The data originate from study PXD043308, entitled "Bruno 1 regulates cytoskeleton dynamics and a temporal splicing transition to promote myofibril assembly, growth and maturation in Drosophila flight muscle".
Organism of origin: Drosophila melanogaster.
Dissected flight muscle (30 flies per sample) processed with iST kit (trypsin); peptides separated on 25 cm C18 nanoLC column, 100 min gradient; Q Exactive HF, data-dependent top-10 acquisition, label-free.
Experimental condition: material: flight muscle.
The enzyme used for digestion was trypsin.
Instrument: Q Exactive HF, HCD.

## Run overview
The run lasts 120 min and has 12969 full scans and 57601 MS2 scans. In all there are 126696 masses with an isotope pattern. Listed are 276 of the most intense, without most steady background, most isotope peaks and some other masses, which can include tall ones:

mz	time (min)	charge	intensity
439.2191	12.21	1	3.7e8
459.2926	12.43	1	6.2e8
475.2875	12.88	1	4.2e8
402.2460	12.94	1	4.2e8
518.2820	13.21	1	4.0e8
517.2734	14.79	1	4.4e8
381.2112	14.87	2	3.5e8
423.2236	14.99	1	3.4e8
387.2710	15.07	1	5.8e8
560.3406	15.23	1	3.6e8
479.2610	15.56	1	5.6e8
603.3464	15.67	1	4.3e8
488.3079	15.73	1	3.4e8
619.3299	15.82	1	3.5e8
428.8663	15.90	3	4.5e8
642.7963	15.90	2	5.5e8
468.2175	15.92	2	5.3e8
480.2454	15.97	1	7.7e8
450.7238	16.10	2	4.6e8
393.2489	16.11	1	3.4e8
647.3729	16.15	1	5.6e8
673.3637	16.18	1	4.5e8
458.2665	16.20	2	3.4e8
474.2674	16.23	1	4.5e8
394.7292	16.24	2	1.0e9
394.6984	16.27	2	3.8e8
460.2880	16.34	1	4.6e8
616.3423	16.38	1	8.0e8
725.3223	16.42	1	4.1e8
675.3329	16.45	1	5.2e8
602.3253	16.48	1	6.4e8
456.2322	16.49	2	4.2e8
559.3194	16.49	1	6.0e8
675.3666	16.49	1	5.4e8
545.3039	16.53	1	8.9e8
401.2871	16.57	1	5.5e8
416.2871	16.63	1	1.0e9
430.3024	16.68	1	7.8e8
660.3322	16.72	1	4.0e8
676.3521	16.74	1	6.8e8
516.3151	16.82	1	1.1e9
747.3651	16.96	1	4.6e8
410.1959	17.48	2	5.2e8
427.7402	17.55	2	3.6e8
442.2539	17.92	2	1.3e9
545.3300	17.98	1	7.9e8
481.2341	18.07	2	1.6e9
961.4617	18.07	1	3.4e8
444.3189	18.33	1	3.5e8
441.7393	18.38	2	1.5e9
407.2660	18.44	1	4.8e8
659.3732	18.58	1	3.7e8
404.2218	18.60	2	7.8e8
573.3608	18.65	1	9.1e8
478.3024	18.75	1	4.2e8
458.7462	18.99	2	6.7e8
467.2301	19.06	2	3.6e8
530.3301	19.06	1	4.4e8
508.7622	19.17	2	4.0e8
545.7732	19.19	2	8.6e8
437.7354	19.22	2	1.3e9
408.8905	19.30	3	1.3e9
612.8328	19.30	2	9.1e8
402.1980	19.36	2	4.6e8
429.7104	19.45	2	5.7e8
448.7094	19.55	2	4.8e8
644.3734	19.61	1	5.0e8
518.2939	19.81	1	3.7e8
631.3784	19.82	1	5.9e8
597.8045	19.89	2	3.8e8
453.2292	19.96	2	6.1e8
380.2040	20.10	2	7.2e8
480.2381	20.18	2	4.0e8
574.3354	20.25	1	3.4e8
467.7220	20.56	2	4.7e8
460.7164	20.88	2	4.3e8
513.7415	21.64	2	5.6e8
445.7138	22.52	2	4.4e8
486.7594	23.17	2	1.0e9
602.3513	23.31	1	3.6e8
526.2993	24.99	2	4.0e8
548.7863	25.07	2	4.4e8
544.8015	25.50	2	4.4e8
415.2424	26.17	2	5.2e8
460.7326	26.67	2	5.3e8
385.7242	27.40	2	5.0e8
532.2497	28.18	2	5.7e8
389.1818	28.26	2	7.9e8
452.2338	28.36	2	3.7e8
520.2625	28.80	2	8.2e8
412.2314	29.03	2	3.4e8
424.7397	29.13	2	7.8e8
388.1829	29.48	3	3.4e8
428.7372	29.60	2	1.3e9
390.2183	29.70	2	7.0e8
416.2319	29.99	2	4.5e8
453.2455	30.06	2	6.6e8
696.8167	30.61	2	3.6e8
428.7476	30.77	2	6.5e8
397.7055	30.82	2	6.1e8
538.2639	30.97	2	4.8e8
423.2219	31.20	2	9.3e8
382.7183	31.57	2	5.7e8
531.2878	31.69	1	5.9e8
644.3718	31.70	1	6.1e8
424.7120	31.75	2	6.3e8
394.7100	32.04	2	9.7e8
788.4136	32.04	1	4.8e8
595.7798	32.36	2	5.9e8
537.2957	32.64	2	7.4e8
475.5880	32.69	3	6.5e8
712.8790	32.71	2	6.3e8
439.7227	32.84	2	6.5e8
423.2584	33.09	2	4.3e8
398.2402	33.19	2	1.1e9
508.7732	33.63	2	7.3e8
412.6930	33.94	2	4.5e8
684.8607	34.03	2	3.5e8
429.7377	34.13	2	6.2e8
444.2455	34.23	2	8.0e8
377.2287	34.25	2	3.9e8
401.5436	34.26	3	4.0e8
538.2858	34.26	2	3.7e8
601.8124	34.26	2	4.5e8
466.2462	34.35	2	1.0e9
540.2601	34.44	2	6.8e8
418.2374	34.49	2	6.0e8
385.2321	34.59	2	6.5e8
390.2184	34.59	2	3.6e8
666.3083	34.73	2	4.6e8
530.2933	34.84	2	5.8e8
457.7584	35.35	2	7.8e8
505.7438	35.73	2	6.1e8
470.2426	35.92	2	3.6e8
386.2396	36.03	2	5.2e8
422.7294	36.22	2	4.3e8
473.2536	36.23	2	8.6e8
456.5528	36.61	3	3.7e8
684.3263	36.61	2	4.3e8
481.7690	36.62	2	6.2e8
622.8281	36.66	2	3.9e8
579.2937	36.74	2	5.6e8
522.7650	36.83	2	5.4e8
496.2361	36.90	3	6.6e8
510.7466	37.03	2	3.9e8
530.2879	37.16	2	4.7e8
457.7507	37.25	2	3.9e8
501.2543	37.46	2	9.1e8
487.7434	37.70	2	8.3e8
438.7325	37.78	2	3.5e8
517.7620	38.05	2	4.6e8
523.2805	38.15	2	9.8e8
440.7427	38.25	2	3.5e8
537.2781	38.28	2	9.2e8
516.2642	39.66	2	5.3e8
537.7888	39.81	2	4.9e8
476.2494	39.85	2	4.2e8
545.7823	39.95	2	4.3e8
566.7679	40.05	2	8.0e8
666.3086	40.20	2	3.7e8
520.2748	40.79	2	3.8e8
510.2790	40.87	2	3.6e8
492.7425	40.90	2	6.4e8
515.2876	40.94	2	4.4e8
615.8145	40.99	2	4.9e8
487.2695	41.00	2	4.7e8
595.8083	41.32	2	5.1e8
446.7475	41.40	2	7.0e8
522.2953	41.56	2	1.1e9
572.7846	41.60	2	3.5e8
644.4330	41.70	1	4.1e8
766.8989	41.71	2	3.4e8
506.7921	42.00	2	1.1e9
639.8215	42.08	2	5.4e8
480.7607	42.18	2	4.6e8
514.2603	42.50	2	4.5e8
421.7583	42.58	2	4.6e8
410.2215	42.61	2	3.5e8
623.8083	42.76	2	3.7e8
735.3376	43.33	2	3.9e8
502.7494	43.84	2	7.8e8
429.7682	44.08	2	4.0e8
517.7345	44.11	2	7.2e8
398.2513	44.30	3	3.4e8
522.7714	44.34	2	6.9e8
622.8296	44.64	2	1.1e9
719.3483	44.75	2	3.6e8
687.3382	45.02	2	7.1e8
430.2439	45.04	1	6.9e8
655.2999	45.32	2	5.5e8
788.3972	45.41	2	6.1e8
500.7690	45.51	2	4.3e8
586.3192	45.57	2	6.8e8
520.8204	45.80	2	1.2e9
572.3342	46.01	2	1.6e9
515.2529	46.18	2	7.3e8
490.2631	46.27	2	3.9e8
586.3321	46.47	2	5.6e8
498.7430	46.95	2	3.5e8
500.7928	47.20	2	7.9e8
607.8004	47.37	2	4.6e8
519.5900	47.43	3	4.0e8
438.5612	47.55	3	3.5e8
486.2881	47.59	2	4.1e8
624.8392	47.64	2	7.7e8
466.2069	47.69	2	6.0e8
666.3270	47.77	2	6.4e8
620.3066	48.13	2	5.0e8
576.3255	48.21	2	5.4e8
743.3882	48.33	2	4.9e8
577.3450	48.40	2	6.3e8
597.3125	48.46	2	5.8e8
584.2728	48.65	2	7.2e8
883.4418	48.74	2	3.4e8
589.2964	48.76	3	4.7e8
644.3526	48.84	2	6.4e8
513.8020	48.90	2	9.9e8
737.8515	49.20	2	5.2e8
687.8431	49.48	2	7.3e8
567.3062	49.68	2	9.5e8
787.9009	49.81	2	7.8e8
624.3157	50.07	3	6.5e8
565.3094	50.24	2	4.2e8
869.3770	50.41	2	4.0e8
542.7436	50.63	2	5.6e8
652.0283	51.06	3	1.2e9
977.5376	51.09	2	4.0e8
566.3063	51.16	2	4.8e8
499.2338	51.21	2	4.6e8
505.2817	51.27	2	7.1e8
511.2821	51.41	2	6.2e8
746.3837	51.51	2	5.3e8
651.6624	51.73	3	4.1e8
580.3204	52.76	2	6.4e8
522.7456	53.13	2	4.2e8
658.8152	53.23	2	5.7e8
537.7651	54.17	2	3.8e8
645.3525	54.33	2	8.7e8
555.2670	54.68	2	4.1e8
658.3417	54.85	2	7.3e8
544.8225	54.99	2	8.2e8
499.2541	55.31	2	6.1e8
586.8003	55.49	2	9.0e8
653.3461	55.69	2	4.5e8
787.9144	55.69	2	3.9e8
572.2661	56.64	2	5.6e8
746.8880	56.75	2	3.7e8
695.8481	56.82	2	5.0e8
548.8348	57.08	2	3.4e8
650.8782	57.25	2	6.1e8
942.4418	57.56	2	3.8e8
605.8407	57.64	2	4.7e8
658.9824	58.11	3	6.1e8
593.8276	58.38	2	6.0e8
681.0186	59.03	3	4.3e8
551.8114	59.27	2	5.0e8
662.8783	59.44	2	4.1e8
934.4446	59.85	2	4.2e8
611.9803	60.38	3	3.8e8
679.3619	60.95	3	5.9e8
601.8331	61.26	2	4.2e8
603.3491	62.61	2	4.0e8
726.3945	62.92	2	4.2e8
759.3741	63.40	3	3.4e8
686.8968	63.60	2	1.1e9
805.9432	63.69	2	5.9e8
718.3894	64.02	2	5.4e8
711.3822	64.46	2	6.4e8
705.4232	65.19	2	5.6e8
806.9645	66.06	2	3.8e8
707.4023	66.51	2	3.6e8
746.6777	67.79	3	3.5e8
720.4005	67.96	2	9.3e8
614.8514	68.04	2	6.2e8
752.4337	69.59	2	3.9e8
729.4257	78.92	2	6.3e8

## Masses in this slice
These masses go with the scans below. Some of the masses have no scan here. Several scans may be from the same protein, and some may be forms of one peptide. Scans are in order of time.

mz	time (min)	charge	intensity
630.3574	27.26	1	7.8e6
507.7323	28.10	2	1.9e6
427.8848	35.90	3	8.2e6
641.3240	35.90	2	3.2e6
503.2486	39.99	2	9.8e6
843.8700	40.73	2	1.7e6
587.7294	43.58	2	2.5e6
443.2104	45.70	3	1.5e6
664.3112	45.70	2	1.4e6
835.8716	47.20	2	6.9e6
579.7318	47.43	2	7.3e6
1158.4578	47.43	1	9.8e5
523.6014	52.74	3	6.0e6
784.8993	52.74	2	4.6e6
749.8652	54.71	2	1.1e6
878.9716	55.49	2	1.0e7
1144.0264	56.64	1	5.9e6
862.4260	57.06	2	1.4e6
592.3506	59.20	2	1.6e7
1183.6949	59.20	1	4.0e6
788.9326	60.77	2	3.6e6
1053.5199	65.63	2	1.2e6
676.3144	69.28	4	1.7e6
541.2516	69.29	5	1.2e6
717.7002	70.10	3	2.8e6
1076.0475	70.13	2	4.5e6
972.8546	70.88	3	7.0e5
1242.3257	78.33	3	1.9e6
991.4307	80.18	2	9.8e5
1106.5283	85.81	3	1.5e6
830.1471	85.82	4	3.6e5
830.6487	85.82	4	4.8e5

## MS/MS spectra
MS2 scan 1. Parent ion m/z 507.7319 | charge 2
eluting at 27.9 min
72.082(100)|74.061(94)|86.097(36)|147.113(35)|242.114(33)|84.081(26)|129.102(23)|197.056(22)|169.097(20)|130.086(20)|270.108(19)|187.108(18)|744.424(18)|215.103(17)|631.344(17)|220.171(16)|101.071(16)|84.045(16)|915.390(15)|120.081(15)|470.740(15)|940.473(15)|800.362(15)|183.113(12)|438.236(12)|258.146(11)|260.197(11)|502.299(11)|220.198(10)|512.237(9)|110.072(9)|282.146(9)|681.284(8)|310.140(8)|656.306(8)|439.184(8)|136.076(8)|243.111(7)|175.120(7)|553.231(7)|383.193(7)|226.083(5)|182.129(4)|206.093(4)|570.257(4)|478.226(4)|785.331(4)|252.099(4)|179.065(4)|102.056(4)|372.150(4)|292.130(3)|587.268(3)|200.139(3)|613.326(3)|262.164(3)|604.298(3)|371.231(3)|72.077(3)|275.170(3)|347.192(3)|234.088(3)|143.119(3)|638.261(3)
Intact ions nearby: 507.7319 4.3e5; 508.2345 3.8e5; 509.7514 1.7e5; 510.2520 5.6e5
Sequence: VDGSSMYQK
P(correct): 99%
Competing matches: -
Protein: Ryanodine receptor (RyR, Q24498)
Fragment assignments: Imm-V (72.082) | y(1) (147.113) | Imm-K-17 (84.081) | y(1)-18 (129.102) | y(1)-17 (130.086) | a(2) (187.108) | b(2) (215.103) | Imm-Q (101.071) | Imm-Q-17 (84.045) | y(8) (915.390) | y(7) (800.362) | y(3) (438.236) | y(2)-17 (258.146) | y(5) (656.306) | Imm-Y (136.076) | y(2) (275.170)

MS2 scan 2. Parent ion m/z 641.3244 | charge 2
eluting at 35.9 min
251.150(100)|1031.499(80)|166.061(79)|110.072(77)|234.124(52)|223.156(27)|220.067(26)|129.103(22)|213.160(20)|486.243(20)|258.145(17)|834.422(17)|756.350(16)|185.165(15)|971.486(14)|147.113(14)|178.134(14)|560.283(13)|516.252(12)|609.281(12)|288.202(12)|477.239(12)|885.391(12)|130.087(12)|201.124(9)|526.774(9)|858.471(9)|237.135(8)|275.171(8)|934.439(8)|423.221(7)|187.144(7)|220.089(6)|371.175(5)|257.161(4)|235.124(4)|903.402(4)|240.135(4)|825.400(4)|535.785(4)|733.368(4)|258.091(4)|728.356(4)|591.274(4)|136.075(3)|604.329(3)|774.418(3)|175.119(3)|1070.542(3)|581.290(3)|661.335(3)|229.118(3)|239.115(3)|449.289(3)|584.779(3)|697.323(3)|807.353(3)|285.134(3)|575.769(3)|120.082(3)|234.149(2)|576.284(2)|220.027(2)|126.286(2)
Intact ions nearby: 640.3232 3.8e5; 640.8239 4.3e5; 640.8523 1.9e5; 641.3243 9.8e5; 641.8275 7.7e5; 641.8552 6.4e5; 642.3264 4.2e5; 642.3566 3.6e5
Sequence: IHPC(+57.02)LTHFEK
P(correct): 99%
Competing matches: -
Protein: Ryanodine receptor (RyR, Q24498)
Fragment assignments: b(2) (251.150) | y(8) (1031.499) | Imm-H (110.072) | a(2) (223.156) | y(1)-18 (129.103) | y(2)-18 (258.145) | internal PC(+57.02)LTHF (756.350) | y(1) (147.113) | y(4) (560.283) | y(8)^2 (516.252) | internal PC(+57.02)LTH (609.281) | y(1)-17 (130.087) | y(7) (934.439) | y(3) (423.221) | internal PC(+57.02)L (371.175) | internal PC(+57.02) (258.091) | y(6) (774.418) | y(5) (661.335) | internal TH (239.115) | y(9)^2 (584.779) | internal HF (285.134) | y(9)-18^2 (575.769) | Imm-F (120.082)
Probably co-isolated: VLVHTESLEQK (2+, m/z 641.85): b(2) (213.160) | y(2) (275.171) | b(4) (449.289) | y(5) (604.329) | y(6) (733.368) | y(7) (834.422) | y(9) (1070.542)

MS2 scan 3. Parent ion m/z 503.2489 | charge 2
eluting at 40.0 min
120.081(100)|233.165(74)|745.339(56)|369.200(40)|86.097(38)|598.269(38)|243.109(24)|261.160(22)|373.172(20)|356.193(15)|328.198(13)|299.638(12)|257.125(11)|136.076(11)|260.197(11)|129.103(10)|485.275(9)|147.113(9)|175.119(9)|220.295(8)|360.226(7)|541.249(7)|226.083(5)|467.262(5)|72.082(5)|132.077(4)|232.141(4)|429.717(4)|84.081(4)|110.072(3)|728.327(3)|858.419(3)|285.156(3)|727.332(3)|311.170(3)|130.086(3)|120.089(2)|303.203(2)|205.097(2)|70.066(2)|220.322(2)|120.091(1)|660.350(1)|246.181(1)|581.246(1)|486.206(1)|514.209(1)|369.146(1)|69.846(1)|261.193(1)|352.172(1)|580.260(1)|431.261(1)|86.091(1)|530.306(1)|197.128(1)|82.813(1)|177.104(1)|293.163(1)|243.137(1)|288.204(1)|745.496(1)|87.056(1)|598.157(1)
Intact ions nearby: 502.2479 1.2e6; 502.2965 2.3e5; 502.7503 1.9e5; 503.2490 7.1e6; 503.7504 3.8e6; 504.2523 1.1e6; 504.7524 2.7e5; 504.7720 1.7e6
Sequence: FLFGGDHGR
P(correct): 99%
Competing matches: -
Protein: Ryanodine receptor (RyR, Q24498)
Fragment assignments: Imm-F (120.081) | a(2) (233.165) | y(7) (745.339) | y(3) (369.200) | Imm-L/I (86.097) | y(6) (598.269) | b(2) (261.160) | y(7)^2 (373.172) | y(6)^2 (299.638) | y(1) (175.119) | y(5) (541.249) | y(2) (232.141) | y(8)^2 (429.717) | Imm-H (110.072) | y(8) (858.419) | y(7)-18 (727.332) | internal FG (205.097) | y(6)-17 (581.246) | y(3)-17 (352.172) | y(6)-18 (580.260) | internal FG-28 (177.104)

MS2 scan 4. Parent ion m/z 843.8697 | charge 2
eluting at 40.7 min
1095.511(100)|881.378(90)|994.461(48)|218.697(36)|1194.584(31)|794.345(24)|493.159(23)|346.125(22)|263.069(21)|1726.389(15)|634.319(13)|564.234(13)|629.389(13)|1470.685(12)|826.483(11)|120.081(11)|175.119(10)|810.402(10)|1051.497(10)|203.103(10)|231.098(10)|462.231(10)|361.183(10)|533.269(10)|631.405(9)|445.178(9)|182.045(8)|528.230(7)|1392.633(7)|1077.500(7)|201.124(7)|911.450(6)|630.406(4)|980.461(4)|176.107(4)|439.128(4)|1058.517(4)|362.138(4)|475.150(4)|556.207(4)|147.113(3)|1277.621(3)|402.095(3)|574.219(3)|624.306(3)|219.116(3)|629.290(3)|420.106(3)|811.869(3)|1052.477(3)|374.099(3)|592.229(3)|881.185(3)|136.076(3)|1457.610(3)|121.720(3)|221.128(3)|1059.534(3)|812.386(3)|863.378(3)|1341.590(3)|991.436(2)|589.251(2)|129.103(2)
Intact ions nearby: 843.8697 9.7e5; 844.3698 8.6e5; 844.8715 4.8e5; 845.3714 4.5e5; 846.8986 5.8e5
Sequence: TEDM(+15.99)VTLSC(+57.02)TATGER
P(correct): 99%
Competing matches: -
Protein: Ryanodine receptor (RyR, Q24498)
Fragment assignments: y(10) (1095.511) | y(8) (881.378) | y(9) (994.461) | y(11) (1194.584) | y(7) (794.345) | b(4) (493.159) | b(3) (346.125) | internal DM(+15.99) (263.069) | y(6) (634.319) | a(5) (564.234) | y(1) (175.119) | a(2) (203.103) | b(2) (231.098) | y(4) (462.231) | y(3) (361.183) | y(5) (533.269) | b(5)-64 (528.230) | y(10)-18 (1077.500) | internal VT (201.124) | internal DM(+15.99)V (362.138) | b(4)-18 (475.150) | y(12)-64 (1277.621) | b(5)-18 (574.219) | parent-64^2 (811.869) | b(5) (592.229)

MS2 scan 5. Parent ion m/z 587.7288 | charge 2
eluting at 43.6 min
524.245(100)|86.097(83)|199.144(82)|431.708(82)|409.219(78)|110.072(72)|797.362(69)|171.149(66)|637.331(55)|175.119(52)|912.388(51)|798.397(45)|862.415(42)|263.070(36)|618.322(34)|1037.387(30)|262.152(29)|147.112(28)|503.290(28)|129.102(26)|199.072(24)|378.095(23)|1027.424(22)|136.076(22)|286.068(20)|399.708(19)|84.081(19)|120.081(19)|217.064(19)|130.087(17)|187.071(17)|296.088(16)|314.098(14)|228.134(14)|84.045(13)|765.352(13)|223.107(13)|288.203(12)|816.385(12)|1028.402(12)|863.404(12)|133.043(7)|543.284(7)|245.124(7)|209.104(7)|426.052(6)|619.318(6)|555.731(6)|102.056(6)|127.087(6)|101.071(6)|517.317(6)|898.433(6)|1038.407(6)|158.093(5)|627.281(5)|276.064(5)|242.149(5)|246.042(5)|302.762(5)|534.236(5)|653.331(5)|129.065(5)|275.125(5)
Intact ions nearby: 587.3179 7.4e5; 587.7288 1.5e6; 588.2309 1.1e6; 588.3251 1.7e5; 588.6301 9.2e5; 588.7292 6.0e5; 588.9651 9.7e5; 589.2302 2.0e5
Sequence: M(+15.99)DDC(+57.02)LDFSR
P(correct): 99%
Competing matches: -
Protein: Ryanodine receptor (RyR, Q24498)
Fragment assignments: y(4) (524.245) | Imm-L/I (86.097) | y(3) (409.219) | y(6) (797.362) | y(5) (637.331) | y(1) (175.119) | y(7) (912.388) | b(2) (263.070) | y(2) (262.152) | b(2)-64 (199.072) | b(3) (378.095) | y(8) (1027.424) | Imm-F (120.081) | b(3)-64 (314.098) | Imm-C(cam) (133.043) | y(2)-17 (245.124) | y(5)-18 (619.318) | parent-64^2 (555.731) | y(1)-17 (158.093) | internal DC(+57.02) (276.064)

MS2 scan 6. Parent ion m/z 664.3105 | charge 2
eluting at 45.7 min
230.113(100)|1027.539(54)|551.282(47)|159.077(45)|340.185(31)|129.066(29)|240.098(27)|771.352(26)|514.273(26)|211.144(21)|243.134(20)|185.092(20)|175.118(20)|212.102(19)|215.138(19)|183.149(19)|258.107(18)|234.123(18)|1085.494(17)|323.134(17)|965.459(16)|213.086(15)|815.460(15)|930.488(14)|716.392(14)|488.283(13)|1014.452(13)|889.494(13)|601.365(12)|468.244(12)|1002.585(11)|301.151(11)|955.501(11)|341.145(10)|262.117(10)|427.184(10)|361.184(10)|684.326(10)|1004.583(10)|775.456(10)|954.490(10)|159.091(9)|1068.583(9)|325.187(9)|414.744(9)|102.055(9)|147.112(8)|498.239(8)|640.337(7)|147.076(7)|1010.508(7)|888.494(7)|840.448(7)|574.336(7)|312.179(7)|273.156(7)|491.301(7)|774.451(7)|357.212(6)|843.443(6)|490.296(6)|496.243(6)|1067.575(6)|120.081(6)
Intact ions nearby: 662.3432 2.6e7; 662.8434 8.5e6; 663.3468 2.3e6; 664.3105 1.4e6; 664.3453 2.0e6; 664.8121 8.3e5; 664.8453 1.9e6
Sequence: IEAGWSWGEHR
P(correct): 90%
Competing matches: -
Protein: Ryanodine receptor (RyR, Q24498)
Fragment assignments: y(6) (771.352) | b(2) (243.134) | y(1) (175.118) | a(2) (215.138) | y(9) (1085.494) | y(8) (1014.452) | y(5) (684.326) | Imm-W (159.091) | Imm-E (102.055) | y(4) (498.239) | y(2) (312.179)
Probably co-isolated: TGAAPDVDINNIK (2+, m/z 664.34): y(1) (147.112) | b(2) (159.077) | b(3) (230.113) | b(4) (301.151) | y(4) (488.283) | y(5) (601.365) | y(6) (716.392) | y(7) (815.460) | y(8) (930.488) | y(9) (1027.539)

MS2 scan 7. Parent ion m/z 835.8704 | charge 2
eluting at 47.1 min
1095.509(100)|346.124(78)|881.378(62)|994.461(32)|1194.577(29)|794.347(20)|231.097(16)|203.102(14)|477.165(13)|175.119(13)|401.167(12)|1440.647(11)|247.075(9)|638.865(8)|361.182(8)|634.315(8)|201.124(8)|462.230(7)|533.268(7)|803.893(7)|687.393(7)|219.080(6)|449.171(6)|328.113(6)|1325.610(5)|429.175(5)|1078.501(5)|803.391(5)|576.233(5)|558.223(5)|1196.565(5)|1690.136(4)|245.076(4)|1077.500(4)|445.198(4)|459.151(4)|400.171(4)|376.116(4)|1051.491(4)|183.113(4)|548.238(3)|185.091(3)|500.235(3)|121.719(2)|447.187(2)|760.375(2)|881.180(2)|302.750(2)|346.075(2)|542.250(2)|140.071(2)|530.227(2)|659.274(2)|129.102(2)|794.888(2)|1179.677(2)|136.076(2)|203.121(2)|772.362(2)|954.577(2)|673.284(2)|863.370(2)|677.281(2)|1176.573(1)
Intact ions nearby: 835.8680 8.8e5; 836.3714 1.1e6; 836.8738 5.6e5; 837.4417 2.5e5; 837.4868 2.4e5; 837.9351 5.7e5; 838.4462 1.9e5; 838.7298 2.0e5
Compared with scan 4, this peptide measures about 16.00 Da lighter. Shared peaks include scan 4's y(4), y(5), y(6), y(7), y(8), y(9), y(10) and y(11). Moved by the same mass: scan 4's b(4) to 477.165, b(5) to 576.233.
Sequence: TEDMVTLSC(+57.02)TATGER
P(correct): 99%
Competing matches: -
Protein: Ryanodine receptor (RyR, Q24498)
Fragment assignments: y(10) (1095.509) | b(3) (346.124) | y(8) (881.378) | y(9) (994.461) | y(11) (1194.577) | y(7) (794.347) | b(2) (231.097) | a(2) (203.102) | b(4) (477.165) | y(1) (175.119) | y(13) (1440.647) | internal DM (247.075) | y(3) (361.182) | y(6) (634.315) | internal VT (201.124) | y(4) (462.230) | y(5) (533.268) | internal DM-28 (219.080) | a(4) (449.171) | b(3)-18 (328.113) | y(12) (1325.610) | y(10)-18 13C (1078.501) | b(5) (576.233) | b(5)-18 (558.223) | internal ED (245.076) | y(10)-18 (1077.500) | b(4)-18 (459.151) | internal EDM (376.116) | internal VT-18 (183.113) | a(5) (548.238) | internal DMVT (447.187) | b(6)-18 (659.274) | y(8)-18 (863.370) | b(6) (677.281) | y(11)-18 (1176.573)

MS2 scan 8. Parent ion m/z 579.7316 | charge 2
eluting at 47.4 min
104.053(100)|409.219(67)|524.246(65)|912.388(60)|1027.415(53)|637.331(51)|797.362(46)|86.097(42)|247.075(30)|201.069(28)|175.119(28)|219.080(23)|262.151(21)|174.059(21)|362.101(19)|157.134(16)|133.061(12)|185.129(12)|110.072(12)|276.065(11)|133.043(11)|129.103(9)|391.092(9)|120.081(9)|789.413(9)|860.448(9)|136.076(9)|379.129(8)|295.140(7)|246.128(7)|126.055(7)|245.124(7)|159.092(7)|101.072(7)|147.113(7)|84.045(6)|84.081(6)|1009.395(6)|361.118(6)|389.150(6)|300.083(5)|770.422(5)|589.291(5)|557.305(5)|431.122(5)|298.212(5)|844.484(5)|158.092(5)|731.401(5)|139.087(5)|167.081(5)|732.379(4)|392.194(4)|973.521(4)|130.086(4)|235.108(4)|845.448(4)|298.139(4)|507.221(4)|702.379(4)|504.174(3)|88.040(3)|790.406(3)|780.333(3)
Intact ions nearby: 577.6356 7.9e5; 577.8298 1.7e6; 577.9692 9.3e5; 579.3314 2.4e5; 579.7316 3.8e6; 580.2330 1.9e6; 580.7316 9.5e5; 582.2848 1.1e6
Against scan 5, this peptide measures about 15.99 Da lighter. Recurring here: that scan's y(1), y(2), y(3), y(4), y(5), y(6), y(7) and y(8). Shifted by that mass: scan 5's b(2) to 247.075, b(3) to 362.101.
Sequence: MDDC(+57.02)LDFSR
P(correct): 99%
Competing matches: -
Protein: Ryanodine receptor (RyR, Q24498)
Fragment assignments: Imm-M (104.053) | y(3) (409.219) | y(4) (524.246) | y(7) (912.388) | y(8) (1027.415) | y(5) (637.331) | y(6) (797.362) | Imm-L/I (86.097) | b(2) (247.075) | y(1) (175.119) | a(2) (219.080) | y(2) (262.151) | b(3) (362.101) | internal DC(+57.02) (276.065) | Imm-C(cam) (133.043) | internal DDC(+57.02) (391.092) | Imm-F (120.081) | y(2)-17 (245.124) | y(8)-18 (1009.395) | internal DC(+57.02)L (389.150) | y(1)-17 (158.092) | y(3)-17 (392.194) | internal FS (235.108) | y(4)-17 (507.221) | internal DDC(+57.02)L (504.174) | Imm-D (88.040) | y(6)-17 (780.333)

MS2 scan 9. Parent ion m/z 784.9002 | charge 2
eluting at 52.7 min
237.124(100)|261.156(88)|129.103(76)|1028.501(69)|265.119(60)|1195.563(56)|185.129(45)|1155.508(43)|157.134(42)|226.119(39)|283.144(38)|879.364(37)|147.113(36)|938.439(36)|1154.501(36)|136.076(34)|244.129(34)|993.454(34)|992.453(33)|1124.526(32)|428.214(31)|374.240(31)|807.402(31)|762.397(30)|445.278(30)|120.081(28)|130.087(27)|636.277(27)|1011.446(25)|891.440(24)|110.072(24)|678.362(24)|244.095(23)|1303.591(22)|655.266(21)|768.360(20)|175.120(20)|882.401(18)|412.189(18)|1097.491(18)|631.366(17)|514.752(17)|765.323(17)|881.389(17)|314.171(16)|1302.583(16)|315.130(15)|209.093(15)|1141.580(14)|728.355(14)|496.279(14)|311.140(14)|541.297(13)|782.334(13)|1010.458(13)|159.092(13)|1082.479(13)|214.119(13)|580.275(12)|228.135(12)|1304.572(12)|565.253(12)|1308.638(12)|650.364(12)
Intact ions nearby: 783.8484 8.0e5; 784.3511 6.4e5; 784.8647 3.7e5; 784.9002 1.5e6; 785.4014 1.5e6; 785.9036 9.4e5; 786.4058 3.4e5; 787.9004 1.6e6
Sequence: LAENIHEMWALNK
P(correct): 99%
Competing matches: -
Protein: Ryanodine receptor (RyR, Q24498)
Fragment assignments: y(2) (261.156) | y(1)-18 (129.103) | y(8) (1028.501) | b(10) (1195.563) | b(2) (185.129) | a(2) (157.134) | y(1) (147.113) | b(8) (938.439) | y(2)-17 (244.129) | b(9) (1124.526) | b(4) (428.214) | y(3) (374.240) | b(7) (807.402) | y(6) (762.397) | y(4) (445.278) | y(1)-17 (130.087) | y(7) (891.440) | Imm-H (110.072) | b(6) (678.362) | internal EN (244.095) | y(8)^2 (514.752) | b(3) (314.171) | internal AEN (315.130) | y(9) (1141.580) | y(12)^2 (728.355) | b(5) (541.297) | Imm-W (159.092) | internal NI (228.135) | b(11) (1308.638) | a(6) (650.364)
Probably co-isolated: TYFYLNEATC(+57.02)ER (2+, m/z 783.85): y(1) (175.120) | b(2) (265.119) | b(3) (412.189) | y(5) (636.277) | y(6) (765.323) | y(7) (879.364) | y(8) (992.453) | y(9) (1155.508) | y(10) (1302.583)

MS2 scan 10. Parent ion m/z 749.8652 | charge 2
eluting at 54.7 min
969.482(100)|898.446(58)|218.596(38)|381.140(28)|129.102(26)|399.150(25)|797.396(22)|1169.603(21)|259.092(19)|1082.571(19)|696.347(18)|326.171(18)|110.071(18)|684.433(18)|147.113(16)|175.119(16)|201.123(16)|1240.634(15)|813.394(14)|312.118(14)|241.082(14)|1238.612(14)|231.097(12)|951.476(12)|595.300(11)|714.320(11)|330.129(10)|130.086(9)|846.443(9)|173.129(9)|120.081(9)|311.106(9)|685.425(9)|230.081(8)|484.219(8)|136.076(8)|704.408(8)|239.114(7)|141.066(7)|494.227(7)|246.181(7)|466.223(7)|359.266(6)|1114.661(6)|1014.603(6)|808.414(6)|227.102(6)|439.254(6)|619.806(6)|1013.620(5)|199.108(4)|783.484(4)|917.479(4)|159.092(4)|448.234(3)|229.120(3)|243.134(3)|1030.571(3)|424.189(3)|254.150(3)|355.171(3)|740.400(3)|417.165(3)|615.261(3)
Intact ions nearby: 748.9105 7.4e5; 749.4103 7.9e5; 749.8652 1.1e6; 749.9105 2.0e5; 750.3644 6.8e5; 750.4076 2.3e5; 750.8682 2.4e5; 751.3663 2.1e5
Sequence: EEASIATTTFC(+57.02)LR
P(correct): 99%
Competing matches: -
Protein: Ryanodine receptor (RyR, Q24498)
Fragment assignments: y(8) (969.482) | y(7) (898.446) | b(4)-18 (399.150) | y(6) (797.396) | y(10) (1169.603) | b(2) (259.092) | y(9) (1082.571) | y(5) (696.347) | y(1) (175.119) | internal SI (201.123) | y(11) (1240.634) | b(3)-18 (312.118) | b(2)-18 (241.082) | a(2) (231.097) | y(8)-18 (951.476) | y(4) (595.300) | b(3) (330.129) | internal SI-28 (173.129) | Imm-F (120.081) | y(3) (448.234) | b(4) (417.165)

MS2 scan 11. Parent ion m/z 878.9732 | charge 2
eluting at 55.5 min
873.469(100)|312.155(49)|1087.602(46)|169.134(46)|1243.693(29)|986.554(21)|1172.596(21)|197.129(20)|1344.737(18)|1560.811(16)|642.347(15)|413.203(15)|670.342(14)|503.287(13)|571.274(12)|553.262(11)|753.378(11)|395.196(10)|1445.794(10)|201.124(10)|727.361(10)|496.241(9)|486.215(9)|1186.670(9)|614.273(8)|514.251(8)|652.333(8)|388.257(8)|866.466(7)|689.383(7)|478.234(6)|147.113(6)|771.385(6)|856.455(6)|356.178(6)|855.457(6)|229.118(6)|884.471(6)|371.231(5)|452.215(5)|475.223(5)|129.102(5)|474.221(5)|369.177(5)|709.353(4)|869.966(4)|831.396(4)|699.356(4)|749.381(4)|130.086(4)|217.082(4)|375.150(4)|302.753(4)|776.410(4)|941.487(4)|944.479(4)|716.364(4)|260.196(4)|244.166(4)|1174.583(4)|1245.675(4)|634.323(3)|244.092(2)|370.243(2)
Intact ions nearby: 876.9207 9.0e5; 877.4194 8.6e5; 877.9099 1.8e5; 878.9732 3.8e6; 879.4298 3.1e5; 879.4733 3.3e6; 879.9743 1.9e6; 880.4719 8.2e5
Sequence: PVDTTGVTLPSSVDQIK
P(correct): 99%
Competing matches: -
Protein: Ryanodine receptor (RyR, Q24498)
Fragment assignments: y(8) (873.469) | b(3) (312.155) | y(10) (1087.602) | a(2) (169.134) | y(12) (1243.693) | y(9) (986.554) | b(2) (197.129) | y(13) (1344.737) | y(15) (1560.811) | a(7) (642.347) | b(4) (413.203) | b(7) (670.342) | y(4) (503.287) | b(6) (571.274) | b(6)-18 (553.262) | b(8)-18 (753.378) | b(4)-18 (395.196) | y(14) (1445.794) | internal VT (201.124) | b(5)-18 (496.241) | y(11) (1186.670) | b(5) (514.251) | b(7)-18 (652.333) | y(3) (388.257) | b(9)-18 (866.466) | y(6) (689.383) | y(1) (147.113) | b(8) (771.385) | y(8)-18 13C (856.455) | y(8)-18 (855.457) | b(9) (884.471) | y(3)-17 (371.231) | y(1)-18 (129.102) | parent-18^2 (869.966) | y(1)-17 (130.086) | internal DT (217.082) | internal DTTG (375.150) | y(7) (776.410) | y(2) (260.196) | internal DQ (244.092) | y(3)-18 (370.243)

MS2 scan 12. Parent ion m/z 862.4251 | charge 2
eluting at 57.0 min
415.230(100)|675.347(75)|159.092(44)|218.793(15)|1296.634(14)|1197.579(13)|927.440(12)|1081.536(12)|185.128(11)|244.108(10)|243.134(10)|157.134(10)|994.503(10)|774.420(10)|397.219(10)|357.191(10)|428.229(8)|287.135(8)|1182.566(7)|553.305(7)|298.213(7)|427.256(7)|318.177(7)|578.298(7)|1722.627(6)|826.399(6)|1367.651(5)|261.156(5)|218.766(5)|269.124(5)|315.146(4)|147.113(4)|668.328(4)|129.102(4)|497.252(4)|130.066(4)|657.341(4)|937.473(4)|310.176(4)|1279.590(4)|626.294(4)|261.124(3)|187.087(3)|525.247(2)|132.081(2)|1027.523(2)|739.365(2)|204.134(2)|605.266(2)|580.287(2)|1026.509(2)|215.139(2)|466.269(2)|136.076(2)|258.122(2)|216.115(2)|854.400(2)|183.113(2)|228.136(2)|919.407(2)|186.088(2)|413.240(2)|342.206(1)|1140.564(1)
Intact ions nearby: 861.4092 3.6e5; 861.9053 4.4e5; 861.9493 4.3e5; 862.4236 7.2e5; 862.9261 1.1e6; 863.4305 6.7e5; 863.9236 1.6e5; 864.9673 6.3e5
Sequence: IGWANTSGYVPYPGGGK
P(correct): 99%
Competing matches: -
Protein: Ryanodine receptor (RyR, Q24498)
Fragment assignments: y(5) (415.230) | y(7) (675.347) | Imm-W (159.092) | y(13) (1296.634) | y(11) (1081.536) | internal GW (244.108) | y(10) (994.503) | y(8) (774.420) | b(3) (357.191) | b(4) (428.229) | internal ANT (287.135) | y(12) (1182.566) | y(4) (318.177) | y(6) (578.298) | y(14) (1367.651) | y(3) (261.156) | internal PGGG (269.124) | internal GWA (315.146) | y(1) (147.113) | y(1)-18 (129.102) | y(9) (937.473) | y(13)-17 (1279.590) | b(6)-17 (626.294) | internal PY (261.124) | b(5)-17 (525.247) | y(2) (204.134) | Imm-Y (136.076) | internal WA (258.122) | internal GW-28 (216.115) | internal AN (186.088)

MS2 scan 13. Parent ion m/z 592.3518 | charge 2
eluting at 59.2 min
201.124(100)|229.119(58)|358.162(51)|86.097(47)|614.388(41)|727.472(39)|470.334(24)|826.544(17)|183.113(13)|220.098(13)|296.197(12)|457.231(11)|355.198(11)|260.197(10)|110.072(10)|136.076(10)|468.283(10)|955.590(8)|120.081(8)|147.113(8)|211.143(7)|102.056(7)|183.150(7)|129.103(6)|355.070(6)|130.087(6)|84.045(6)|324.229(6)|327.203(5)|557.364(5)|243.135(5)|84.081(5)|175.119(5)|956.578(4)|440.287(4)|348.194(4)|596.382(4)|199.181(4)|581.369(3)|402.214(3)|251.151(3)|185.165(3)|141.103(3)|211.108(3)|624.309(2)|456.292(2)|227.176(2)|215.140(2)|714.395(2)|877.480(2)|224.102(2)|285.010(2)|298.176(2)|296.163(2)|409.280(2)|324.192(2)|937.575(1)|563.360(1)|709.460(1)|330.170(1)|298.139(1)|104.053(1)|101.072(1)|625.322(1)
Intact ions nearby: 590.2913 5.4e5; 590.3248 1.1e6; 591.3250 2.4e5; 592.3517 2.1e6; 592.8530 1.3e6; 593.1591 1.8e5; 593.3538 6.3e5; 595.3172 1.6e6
Sequence: DLEVIGSPIIK
P(correct): 99%
Competing matches: -
Protein: Ryanodine receptor (RyR, Q24498)
Fragment assignments: a(2) (201.124) | b(2) (229.119) | b(3) (358.162) | Imm-L/I (86.097) | y(6) (614.388) | y(7) (727.472) | y(4) (470.334) | y(8) (826.544) | b(4) (457.231) | internal IGSP (355.198) | y(2) (260.197) | y(9) (955.590) | y(1) (147.113) | internal PI (211.143) | Imm-E (102.056) | internal PI-28 (183.150) | y(1)-18 (129.103) | y(1)-17 (130.087) | Imm-E-18 (84.045) | internal PII (324.229) | y(5) (557.364) | internal LE (243.135) | Imm-K-17 (84.081) | y(6)-18 (596.382) | internal II-28 (199.181) | b(2)-18 (211.108) | internal II (227.176) | internal LE-28 (215.140) | internal SPI (298.176) | y(9)-18 (937.575) | y(7)-18 (709.460) | a(3) (330.170)

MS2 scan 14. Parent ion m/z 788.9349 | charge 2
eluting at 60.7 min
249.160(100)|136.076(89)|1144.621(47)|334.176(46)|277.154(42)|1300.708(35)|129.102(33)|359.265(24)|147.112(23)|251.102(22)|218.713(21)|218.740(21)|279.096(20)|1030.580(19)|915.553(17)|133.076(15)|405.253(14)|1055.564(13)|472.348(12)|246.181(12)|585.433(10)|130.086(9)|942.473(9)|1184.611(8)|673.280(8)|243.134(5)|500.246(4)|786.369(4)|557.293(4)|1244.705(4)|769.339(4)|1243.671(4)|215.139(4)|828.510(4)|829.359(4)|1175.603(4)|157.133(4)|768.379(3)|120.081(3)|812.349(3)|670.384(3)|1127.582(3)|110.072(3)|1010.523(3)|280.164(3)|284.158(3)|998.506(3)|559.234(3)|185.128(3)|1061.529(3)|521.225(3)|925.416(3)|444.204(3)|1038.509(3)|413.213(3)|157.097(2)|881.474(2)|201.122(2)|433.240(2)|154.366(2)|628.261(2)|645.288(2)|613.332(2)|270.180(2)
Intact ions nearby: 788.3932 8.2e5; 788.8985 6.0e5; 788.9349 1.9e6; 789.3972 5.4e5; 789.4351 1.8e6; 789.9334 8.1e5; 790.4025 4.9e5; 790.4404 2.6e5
Sequence: YLGVNDSNELILVK
P(correct): 99%
Competing matches: -
Protein: Ryanodine receptor (RyR, Q24498)
Fragment assignments: a(2) (249.160) | Imm-Y (136.076) | y(10) (1144.621) | b(3) (334.176) | b(2) (277.154) | y(12) (1300.708) | y(1)-18 (129.102) | y(3) (359.265) | y(1) (147.112) | y(9) (1030.580) | y(8) (915.553) | y(4) (472.348) | y(2) (246.181) | y(5) (585.433) | y(1)-17 (130.086) | internal EL (243.134) | internal EL-28 (215.139) | y(7) (828.510) | y(10)-17 (1127.582) | internal GV (157.097) | b(4) (433.240) | b(6)-17 (645.288) | internal LGV (270.180)
Probably co-isolated: DYLELDLTLSHEK (2+, m/z 788.40): b(2) (279.096) | y(3) (413.213) | y(4) (500.246) | b(4) (521.225) | y(5) (613.332) | y(10) (1184.611)

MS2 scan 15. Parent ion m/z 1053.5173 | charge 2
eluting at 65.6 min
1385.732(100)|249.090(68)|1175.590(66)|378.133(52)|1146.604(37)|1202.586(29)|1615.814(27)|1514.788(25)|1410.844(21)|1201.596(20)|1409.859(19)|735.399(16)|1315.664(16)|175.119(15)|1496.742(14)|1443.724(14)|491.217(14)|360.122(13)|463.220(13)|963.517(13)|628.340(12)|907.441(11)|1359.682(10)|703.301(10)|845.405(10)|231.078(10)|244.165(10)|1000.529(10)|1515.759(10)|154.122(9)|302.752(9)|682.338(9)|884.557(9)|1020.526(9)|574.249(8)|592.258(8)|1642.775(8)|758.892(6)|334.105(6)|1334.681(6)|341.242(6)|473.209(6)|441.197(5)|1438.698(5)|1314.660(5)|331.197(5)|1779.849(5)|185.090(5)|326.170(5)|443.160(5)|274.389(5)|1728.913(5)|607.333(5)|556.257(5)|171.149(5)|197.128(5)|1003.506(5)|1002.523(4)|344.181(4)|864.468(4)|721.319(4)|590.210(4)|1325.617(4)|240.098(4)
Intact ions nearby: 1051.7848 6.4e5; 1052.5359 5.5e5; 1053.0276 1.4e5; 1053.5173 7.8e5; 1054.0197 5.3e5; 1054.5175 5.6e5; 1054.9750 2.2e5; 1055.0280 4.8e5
Sequence: M(+15.99)TEITEPIPDIDQLYSPK
P(correct): 99%
Competing matches: -
Protein: a variant or close relative of Ryanodine receptor (RyR, Q24498)
Fragment assignments: y(12) (1385.732) | b(2) (249.090) | y(10) (1175.590) | b(3) (378.133) | y(14) (1615.814) | y(13) (1514.788) | y(6) (735.399) | y(13)-18 (1496.742) | b(4) (491.217) | b(3)-18 (360.122) | a(4) (463.220) | y(8) (963.517) | b(6)-18 (703.301) | b(2)-18 (231.078) | y(2) (244.165) | internal PDIDQL (682.338) | b(5)-18 (574.249) | b(5) (592.258) | b(4)-18 (473.209) | internal PDID (441.197) | y(3) (331.197) | b(2)-64 (185.090) | internal IPD (326.170) | y(15) (1728.913) | y(5) (607.333) | internal TEI (344.181) | b(6) (721.319)

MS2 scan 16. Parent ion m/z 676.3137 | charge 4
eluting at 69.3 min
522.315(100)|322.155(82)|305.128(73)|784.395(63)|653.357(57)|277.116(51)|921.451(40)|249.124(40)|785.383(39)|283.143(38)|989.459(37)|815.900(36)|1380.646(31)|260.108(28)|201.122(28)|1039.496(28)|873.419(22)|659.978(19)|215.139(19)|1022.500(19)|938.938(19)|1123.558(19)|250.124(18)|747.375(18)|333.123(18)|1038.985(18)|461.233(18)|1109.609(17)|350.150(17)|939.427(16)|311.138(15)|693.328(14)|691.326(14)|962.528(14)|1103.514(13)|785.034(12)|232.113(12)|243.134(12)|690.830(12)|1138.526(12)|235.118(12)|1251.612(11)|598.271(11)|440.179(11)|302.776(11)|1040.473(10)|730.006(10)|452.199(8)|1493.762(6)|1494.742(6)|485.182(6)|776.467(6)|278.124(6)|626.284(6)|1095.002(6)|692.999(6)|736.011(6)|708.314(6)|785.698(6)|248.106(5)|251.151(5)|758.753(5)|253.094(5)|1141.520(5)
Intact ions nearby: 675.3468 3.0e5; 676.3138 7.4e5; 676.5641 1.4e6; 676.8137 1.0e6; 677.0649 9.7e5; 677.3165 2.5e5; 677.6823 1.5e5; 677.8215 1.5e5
Sequence: WYFEVTMDHIEQTTHMMPHLR
P(correct): 99%
Competing matches: -
Protein: Ryanodine receptor (RyR, Q24498)
Fragment assignments: y(4) (522.315) | a(2) (322.155) | y(6) (784.395) | y(5) (653.357) | internal FE (277.116) | y(7) (921.451) | internal FE-28 (249.124) | internal YF-28 (283.143) | y(16)^2 (989.459) | y(13)^2 (815.900) | y(11) (1380.646) | internal VT (201.122) | y(17)^2 13C (1039.496) | y(14)^2 (873.419) | y(16)^3 (659.978) | internal IE-28 (215.139) | y(8) (1022.500) | y(15)^2 (938.938) | y(9) (1123.558) | y(12)^2 (747.375) | y(17)^2 (1038.985) | y(7)^2 (461.233) | b(2) (350.150) | internal YF (311.138) | y(11)^2 13C (691.326) | y(18)^2 (1103.514) | y(19)^3 (785.034) | internal IE (243.134) | y(11)^2 (690.830) | internal PH (235.118) | y(10) (1251.612) | internal YFE (440.179) | internal TMDH (485.182) | y(15)^3 (626.284) | y(18)-17^2 (1095.002) | y(17)^3 (692.999) | y(18)^3 (736.011) | internal HI (251.151) | internal DH (253.094)

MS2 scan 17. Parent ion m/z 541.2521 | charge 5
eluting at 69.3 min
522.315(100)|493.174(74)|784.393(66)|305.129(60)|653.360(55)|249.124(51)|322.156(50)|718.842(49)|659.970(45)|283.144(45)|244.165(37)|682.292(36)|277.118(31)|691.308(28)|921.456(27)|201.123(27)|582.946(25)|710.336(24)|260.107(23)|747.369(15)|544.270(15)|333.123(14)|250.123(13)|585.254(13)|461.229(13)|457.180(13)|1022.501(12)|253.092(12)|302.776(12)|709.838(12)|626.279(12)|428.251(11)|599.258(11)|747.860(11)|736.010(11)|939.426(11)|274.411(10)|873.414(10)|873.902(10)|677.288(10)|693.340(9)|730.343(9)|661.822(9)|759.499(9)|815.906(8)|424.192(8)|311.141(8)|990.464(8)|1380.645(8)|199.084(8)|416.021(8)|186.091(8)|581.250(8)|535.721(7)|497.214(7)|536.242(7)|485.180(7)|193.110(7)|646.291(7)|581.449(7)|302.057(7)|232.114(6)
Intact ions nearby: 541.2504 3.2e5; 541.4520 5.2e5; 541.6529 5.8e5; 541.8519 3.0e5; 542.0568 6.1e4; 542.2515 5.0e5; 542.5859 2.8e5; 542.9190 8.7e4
Same neutral mass as scan 16, in a different charge state and at about the same time. Recurring here: scan 16's y(7)^2, y(8), y(11), y(12)^2, y(13)^2, y(14)^2, y(16)^3 and y(18)^3.
Sequence: WYFEVTMDHIEQTTHMMPHLR
P(correct): 99%
Competing matches: -
Protein: Ryanodine receptor (RyR, Q24498)
Fragment assignments: y(4) (522.315) | y(6) (784.393) | y(5) (653.360) | a(2) (322.156) | y(16)^3 (659.970) | y(7) (921.456) | y(12)^2 (747.369) | y(13)^3 (544.270) | y(7)^2 (461.229) | y(8) (1022.501) | y(18)^3 (736.010) | y(14)^2 (873.414) | y(13)^2 (815.906) | y(11) (1380.645) | b(3) (497.214) | internal TMDH (485.180)

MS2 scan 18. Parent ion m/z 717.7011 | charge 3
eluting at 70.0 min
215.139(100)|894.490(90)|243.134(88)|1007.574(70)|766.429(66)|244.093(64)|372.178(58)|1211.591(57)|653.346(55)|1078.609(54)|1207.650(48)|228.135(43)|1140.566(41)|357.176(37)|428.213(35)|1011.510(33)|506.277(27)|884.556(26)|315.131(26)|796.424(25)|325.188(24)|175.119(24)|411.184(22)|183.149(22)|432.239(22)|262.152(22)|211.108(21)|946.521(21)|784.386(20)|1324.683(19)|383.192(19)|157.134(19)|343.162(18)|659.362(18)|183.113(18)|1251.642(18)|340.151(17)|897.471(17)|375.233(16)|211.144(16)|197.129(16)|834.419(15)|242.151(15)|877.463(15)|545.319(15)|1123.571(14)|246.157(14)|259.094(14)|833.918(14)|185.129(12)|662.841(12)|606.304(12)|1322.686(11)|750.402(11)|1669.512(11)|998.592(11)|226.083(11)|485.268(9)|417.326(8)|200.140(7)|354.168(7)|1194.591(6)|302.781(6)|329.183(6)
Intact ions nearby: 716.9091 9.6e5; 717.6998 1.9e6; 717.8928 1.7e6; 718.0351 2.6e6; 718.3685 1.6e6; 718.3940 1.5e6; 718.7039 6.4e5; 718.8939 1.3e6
Sequence: LEELVDQLAENTHNLWAR
P(correct): 99%
Competing matches: -
Protein: Ryanodine receptor (RyR, Q24498)
Fragment assignments: a(2) (215.139) | b(2) (243.134) | b(3) (372.178) | y(10) (1211.591) | b(10) (1140.566) | internal DQL (357.176) | y(8) (1011.510) | internal AEN (315.131) | y(6) (796.424) | y(1) (175.119) | y(3) (432.239) | y(13)^2 (784.386) | y(11) (1324.683) | internal VDQ (343.162) | y(5) (659.362) | y(7) (897.471) | y(14)^2 13C (834.419) | y(4) (545.319) | y(2) (246.157) | y(14)^2 (833.918) | y(11)^2 (662.841) | y(10)^2 (606.304) | b(4) (485.268) | b(3)-18 (354.168)
Probably co-isolated: LAGADIETYLLEK (2+, m/z 718.39): b(2) (185.129) | b(3) (242.151) | b(5) (428.213) | y(11) (1251.642) | y(12) (1322.686)

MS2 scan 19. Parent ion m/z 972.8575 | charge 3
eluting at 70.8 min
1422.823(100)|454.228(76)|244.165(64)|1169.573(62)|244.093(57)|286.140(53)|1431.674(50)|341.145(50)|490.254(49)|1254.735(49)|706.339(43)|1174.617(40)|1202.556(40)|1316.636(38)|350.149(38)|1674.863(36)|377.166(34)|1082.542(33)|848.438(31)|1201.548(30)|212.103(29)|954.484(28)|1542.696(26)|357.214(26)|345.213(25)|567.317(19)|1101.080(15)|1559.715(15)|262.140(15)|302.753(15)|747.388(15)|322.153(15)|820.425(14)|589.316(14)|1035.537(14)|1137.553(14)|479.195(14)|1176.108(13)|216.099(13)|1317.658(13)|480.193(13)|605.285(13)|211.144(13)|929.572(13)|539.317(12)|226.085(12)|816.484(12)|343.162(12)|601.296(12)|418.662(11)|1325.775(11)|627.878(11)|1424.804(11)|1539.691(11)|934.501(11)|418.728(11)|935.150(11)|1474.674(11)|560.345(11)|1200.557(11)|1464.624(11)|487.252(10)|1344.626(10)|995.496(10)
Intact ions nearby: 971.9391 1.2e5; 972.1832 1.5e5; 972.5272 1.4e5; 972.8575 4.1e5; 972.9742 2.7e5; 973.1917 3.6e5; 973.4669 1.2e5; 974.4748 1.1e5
Sequence: LPNEIFMQGNGYKPAPLDLSAVTLTPK at M+2
P(correct): 90%
Competing matches: -
Protein: Ryanodine receptor (RyR, Q24498)
Fragment assignments: y(14) (1422.823) | b(4) (454.228) | y(2) (244.165) | internal PNE (341.145) | y(12) (1254.735) | y(22)^2 (1174.617) | b(11) 13C (1202.556) | b(11) (1201.548) | y(3) (345.213) | b(5) (567.317) | y(21)^2 (1101.080) | b(2) (211.144) | y(9) (929.572) | a(5) (539.317) | y(8) (816.484) | internal PNEIF (601.296) | y(13) (1325.775) | y(12)^2 (627.878) | y(18)-17^2 (934.501)

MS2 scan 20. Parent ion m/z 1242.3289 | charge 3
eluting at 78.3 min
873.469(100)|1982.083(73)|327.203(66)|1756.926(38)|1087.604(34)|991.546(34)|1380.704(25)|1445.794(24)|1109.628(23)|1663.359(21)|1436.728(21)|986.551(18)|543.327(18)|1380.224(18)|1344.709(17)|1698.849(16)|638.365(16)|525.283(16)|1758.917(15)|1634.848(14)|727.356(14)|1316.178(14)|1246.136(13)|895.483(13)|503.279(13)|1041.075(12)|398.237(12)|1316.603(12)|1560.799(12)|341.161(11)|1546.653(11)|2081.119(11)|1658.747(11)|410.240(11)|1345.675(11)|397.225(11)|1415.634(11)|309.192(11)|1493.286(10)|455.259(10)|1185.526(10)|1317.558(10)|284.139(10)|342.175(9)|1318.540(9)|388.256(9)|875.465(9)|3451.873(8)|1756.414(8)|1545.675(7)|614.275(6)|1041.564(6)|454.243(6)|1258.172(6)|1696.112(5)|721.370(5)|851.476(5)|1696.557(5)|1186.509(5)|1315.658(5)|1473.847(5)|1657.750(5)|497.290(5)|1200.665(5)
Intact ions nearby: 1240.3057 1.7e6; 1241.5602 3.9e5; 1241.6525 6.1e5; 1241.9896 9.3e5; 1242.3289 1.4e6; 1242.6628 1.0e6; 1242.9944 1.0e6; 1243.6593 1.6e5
Sequence: NVLAGPWLIEDDTAFVPKPVDTTGVTLPSSVDQIK at M+2
P(correct): 99%
Competing matches: -
Protein: Ryanodine receptor (RyR, Q24498)
Fragment assignments: y(8) (873.469) | y(19) (1982.083) | b(3) (327.203) | y(17) (1756.926) | y(10) (1087.604) | y(19)^2 (991.546) | y(14) (1445.794) | y(31)^2 (1663.359) | y(27)^2 (1436.728) | y(9) (986.551) | y(26)^2 (1380.224) | y(32)^2 (1698.849) | y(30)^2 (1634.848) | y(4) (503.279) | y(20)^2 (1041.075) | b(4) (398.237) | y(15) (1560.799) | internal GPW (341.161) | y(20) (2081.119) | internal PWL (397.225) | b(3)-18 (309.192) | y(28)^2 (1493.286) | b(5) (455.259) | internal PW (284.139) | y(3) (388.256) | internal PSSVDQ (614.275) | internal GPWL (454.243) | y(24)^2 (1258.172) | b(7)-17 (721.370) | b(8) (851.476) | y(25)^2 (1315.658) | y(23)^2 (1200.665)

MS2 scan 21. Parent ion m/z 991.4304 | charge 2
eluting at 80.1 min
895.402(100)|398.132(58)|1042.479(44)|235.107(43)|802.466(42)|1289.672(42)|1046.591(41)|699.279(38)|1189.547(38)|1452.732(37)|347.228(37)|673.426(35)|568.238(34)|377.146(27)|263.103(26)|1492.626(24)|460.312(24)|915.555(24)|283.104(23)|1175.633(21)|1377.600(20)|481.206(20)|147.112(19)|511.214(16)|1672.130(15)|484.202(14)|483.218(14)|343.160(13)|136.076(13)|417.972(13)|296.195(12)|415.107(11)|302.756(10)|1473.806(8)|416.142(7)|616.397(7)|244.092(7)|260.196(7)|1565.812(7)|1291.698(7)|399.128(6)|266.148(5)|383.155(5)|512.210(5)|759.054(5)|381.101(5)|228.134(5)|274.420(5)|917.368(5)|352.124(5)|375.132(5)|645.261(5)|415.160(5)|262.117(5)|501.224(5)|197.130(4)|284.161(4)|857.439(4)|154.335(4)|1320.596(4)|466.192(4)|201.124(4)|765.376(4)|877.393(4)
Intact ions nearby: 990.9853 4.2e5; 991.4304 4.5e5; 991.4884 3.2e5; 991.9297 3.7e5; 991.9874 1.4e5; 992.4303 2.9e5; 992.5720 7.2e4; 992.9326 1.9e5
Sequence: DFNLDGMFFPVMSC(+57.02)SSK
P(correct): 99%
Competing matches: -
Protein: Ryanodine receptor (RyR, Q24498)
Fragment assignments: y(8) (895.402) | y(9) (1042.479) | a(2) (235.107) | y(6) (699.279) | y(10) (1189.547) | y(5) (568.238) | b(3) (377.146) | b(2) (263.103) | y(13) (1492.626) | y(12) (1377.600) | y(4) (481.206) | y(1) (147.112) | internal NLD (343.160) | b(6)-17 (645.261) | y(11) (1320.596) | y(8)-18 (877.393)
Probably co-isolated: EGNDLYNEMIEGGVISLK (2+, m/z 990.98): y(2) (260.196) | y(3) (347.228) | b(4) (416.142) | y(4) (460.312) | y(7) (673.426) | y(8) (802.466) | y(9) (915.555) | y(10) (1046.591) | y(11) (1175.633) | y(12) (1289.672) | y(13) (1452.732)

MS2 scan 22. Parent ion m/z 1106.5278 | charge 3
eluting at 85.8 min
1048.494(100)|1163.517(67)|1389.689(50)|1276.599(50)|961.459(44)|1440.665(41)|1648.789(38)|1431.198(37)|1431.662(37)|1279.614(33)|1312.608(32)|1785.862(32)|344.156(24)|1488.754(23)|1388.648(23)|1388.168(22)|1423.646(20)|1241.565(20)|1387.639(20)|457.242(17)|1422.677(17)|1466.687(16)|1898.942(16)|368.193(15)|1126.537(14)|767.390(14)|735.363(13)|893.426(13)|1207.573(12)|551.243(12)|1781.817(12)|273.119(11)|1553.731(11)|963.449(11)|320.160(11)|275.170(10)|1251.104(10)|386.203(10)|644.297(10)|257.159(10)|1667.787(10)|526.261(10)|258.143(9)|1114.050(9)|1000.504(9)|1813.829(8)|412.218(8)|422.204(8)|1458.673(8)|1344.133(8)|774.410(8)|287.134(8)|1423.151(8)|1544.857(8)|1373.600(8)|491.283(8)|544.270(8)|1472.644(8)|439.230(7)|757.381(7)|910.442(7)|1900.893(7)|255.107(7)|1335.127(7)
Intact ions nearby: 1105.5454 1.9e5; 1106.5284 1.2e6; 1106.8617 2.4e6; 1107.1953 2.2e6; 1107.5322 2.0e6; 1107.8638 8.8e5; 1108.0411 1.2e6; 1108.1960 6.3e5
Sequence: LGSQASSEGSGMLDVLHC(+57.02)VLIDSPEALNMMR
P(correct): 99%
Competing matches: -
Protein: Ryanodine receptor (RyR, Q24498)
Fragment assignments: y(9) (1048.494) | y(10) (1163.517) | y(12) (1389.689) | y(11) (1276.599) | y(8) (961.459) | y(14) (1648.789) | y(23)^2 (1279.614) | y(15) (1785.862) | internal GSQA (344.156) | y(13) (1488.754) | y(25)^2 (1387.639) | b(5) (457.242) | y(27)^2 (1466.687) | y(16) (1898.942) | b(22)-18^2 (1126.537) | y(6) (735.363) | y(15)^2 (893.426) | y(21)^2 (1207.573) | y(4) (551.243) | internal GSQ (273.119) | y(22)^2 (1251.104) | b(4) (386.203) | b(6)-18 (526.261) | b(3) (258.143) | y(24)^2 (1344.133) | internal SQA (287.134) | b(6) (544.270) | b(5)-18 (439.230) | internal GSQ-18 (255.107) | y(24)-18^2 (1335.127)

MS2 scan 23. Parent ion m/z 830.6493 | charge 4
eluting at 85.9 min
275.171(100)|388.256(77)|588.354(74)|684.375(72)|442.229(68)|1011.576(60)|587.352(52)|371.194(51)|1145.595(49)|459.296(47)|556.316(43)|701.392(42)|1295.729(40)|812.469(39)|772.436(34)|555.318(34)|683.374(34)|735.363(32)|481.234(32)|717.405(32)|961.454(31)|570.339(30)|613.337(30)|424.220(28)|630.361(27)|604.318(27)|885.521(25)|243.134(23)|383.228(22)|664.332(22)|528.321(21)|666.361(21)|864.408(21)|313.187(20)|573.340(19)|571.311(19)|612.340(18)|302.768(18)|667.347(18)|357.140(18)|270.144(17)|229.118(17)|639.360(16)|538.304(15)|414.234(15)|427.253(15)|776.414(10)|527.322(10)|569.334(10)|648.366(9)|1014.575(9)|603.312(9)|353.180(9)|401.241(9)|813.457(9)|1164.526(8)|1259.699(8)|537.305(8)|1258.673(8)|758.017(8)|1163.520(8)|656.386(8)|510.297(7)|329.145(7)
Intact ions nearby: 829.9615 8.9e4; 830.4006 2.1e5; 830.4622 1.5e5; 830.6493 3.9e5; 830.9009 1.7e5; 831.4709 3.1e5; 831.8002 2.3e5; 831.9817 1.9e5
Sequence: LGSQASSEGSGMLDVLHC(+57.02)VLIDSPEALNMMR at M+2
P(correct): 60%
Competing matches: anything else 40%
Protein: Ryanodine receptor (RyR, Q24498), if the peptide is right
Fragment assignments: y(6) (735.363) | y(8)^2 (481.234) | y(8) (961.454) | y(5) (664.332) | y(7) (864.408) | y(10) 13C (1164.526) | y(10) (1163.520)

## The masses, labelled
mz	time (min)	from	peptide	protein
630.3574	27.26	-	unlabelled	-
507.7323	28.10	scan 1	VDGSSMYQK	RyR
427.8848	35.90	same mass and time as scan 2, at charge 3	IHPC(+57.02)LTHFEK	RyR
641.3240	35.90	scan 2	IHPC(+57.02)LTHFEK	RyR
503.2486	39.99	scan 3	FLFGGDHGR	RyR
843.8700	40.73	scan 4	TEDM(+15.99)VTLSC(+57.02)TATGER	RyR
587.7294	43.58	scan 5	M(+15.99)DDC(+57.02)LDFSR	RyR
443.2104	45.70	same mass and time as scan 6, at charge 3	IEAGWSWGEHR	RyR
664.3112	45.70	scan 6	IEAGWSWGEHR	RyR
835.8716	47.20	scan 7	TEDMVTLSC(+57.02)TATGER	RyR
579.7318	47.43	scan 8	MDDC(+57.02)LDFSR	RyR
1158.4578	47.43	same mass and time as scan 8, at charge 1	MDDC(+57.02)LDFSR	RyR
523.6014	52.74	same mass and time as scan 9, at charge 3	LAENIHEMWALNK	RyR
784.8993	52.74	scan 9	LAENIHEMWALNK	RyR
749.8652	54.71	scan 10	EEASIATTTFC(+57.02)LR	RyR
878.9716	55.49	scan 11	PVDTTGVTLPSSVDQIK	RyR
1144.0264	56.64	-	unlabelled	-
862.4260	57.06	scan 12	IGWANTSGYVPYPGGGK	RyR
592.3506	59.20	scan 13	DLEVIGSPIIK	RyR
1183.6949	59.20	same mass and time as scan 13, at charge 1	DLEVIGSPIIK	RyR
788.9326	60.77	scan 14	YLGVNDSNELILVK	RyR
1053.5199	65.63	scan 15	M(+15.99)TEITEPIPDIDQLYSPK	a variant or close relative of RyR
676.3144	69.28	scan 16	WYFEVTMDHIEQTTHMMPHLR	RyR
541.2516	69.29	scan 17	WYFEVTMDHIEQTTHMMPHLR	RyR
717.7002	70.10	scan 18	LEELVDQLAENTHNLWAR	RyR
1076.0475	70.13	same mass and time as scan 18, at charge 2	LEELVDQLAENTHNLWAR	RyR
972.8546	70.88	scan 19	LPNEIFMQGNGYKPAPLDLSAVTLTPK at M+2	RyR
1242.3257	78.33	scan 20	NVLAGPWLIEDDTAFVPKPVDTTGVTLPSSVDQIK at M+2	RyR
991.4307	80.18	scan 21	DFNLDGMFFPVMSC(+57.02)SSK	RyR
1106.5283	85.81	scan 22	LGSQASSEGSGMLDVLHC(+57.02)VLIDSPEALNMMR	RyR
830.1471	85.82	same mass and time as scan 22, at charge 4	LGSQASSEGSGMLDVLHC(+57.02)VLIDSPEALNMMR	RyR
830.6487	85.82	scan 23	LGSQASSEGSGMLDVLHC(+57.02)VLIDSPEALNMMR at M+2 (uncertain)	RyR, if the peptide is right

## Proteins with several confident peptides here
- Scans 1, 2, 3, 4, 5, 6, 7, 8, 9, 10, 11, 12, 13, 14, 15, 16, 17, 18, 19, 20, 21 and 22: 19 peptides of Ryanodine receptor (RyR, Q24498) or of its close relatives. Scan 23 may belong here too.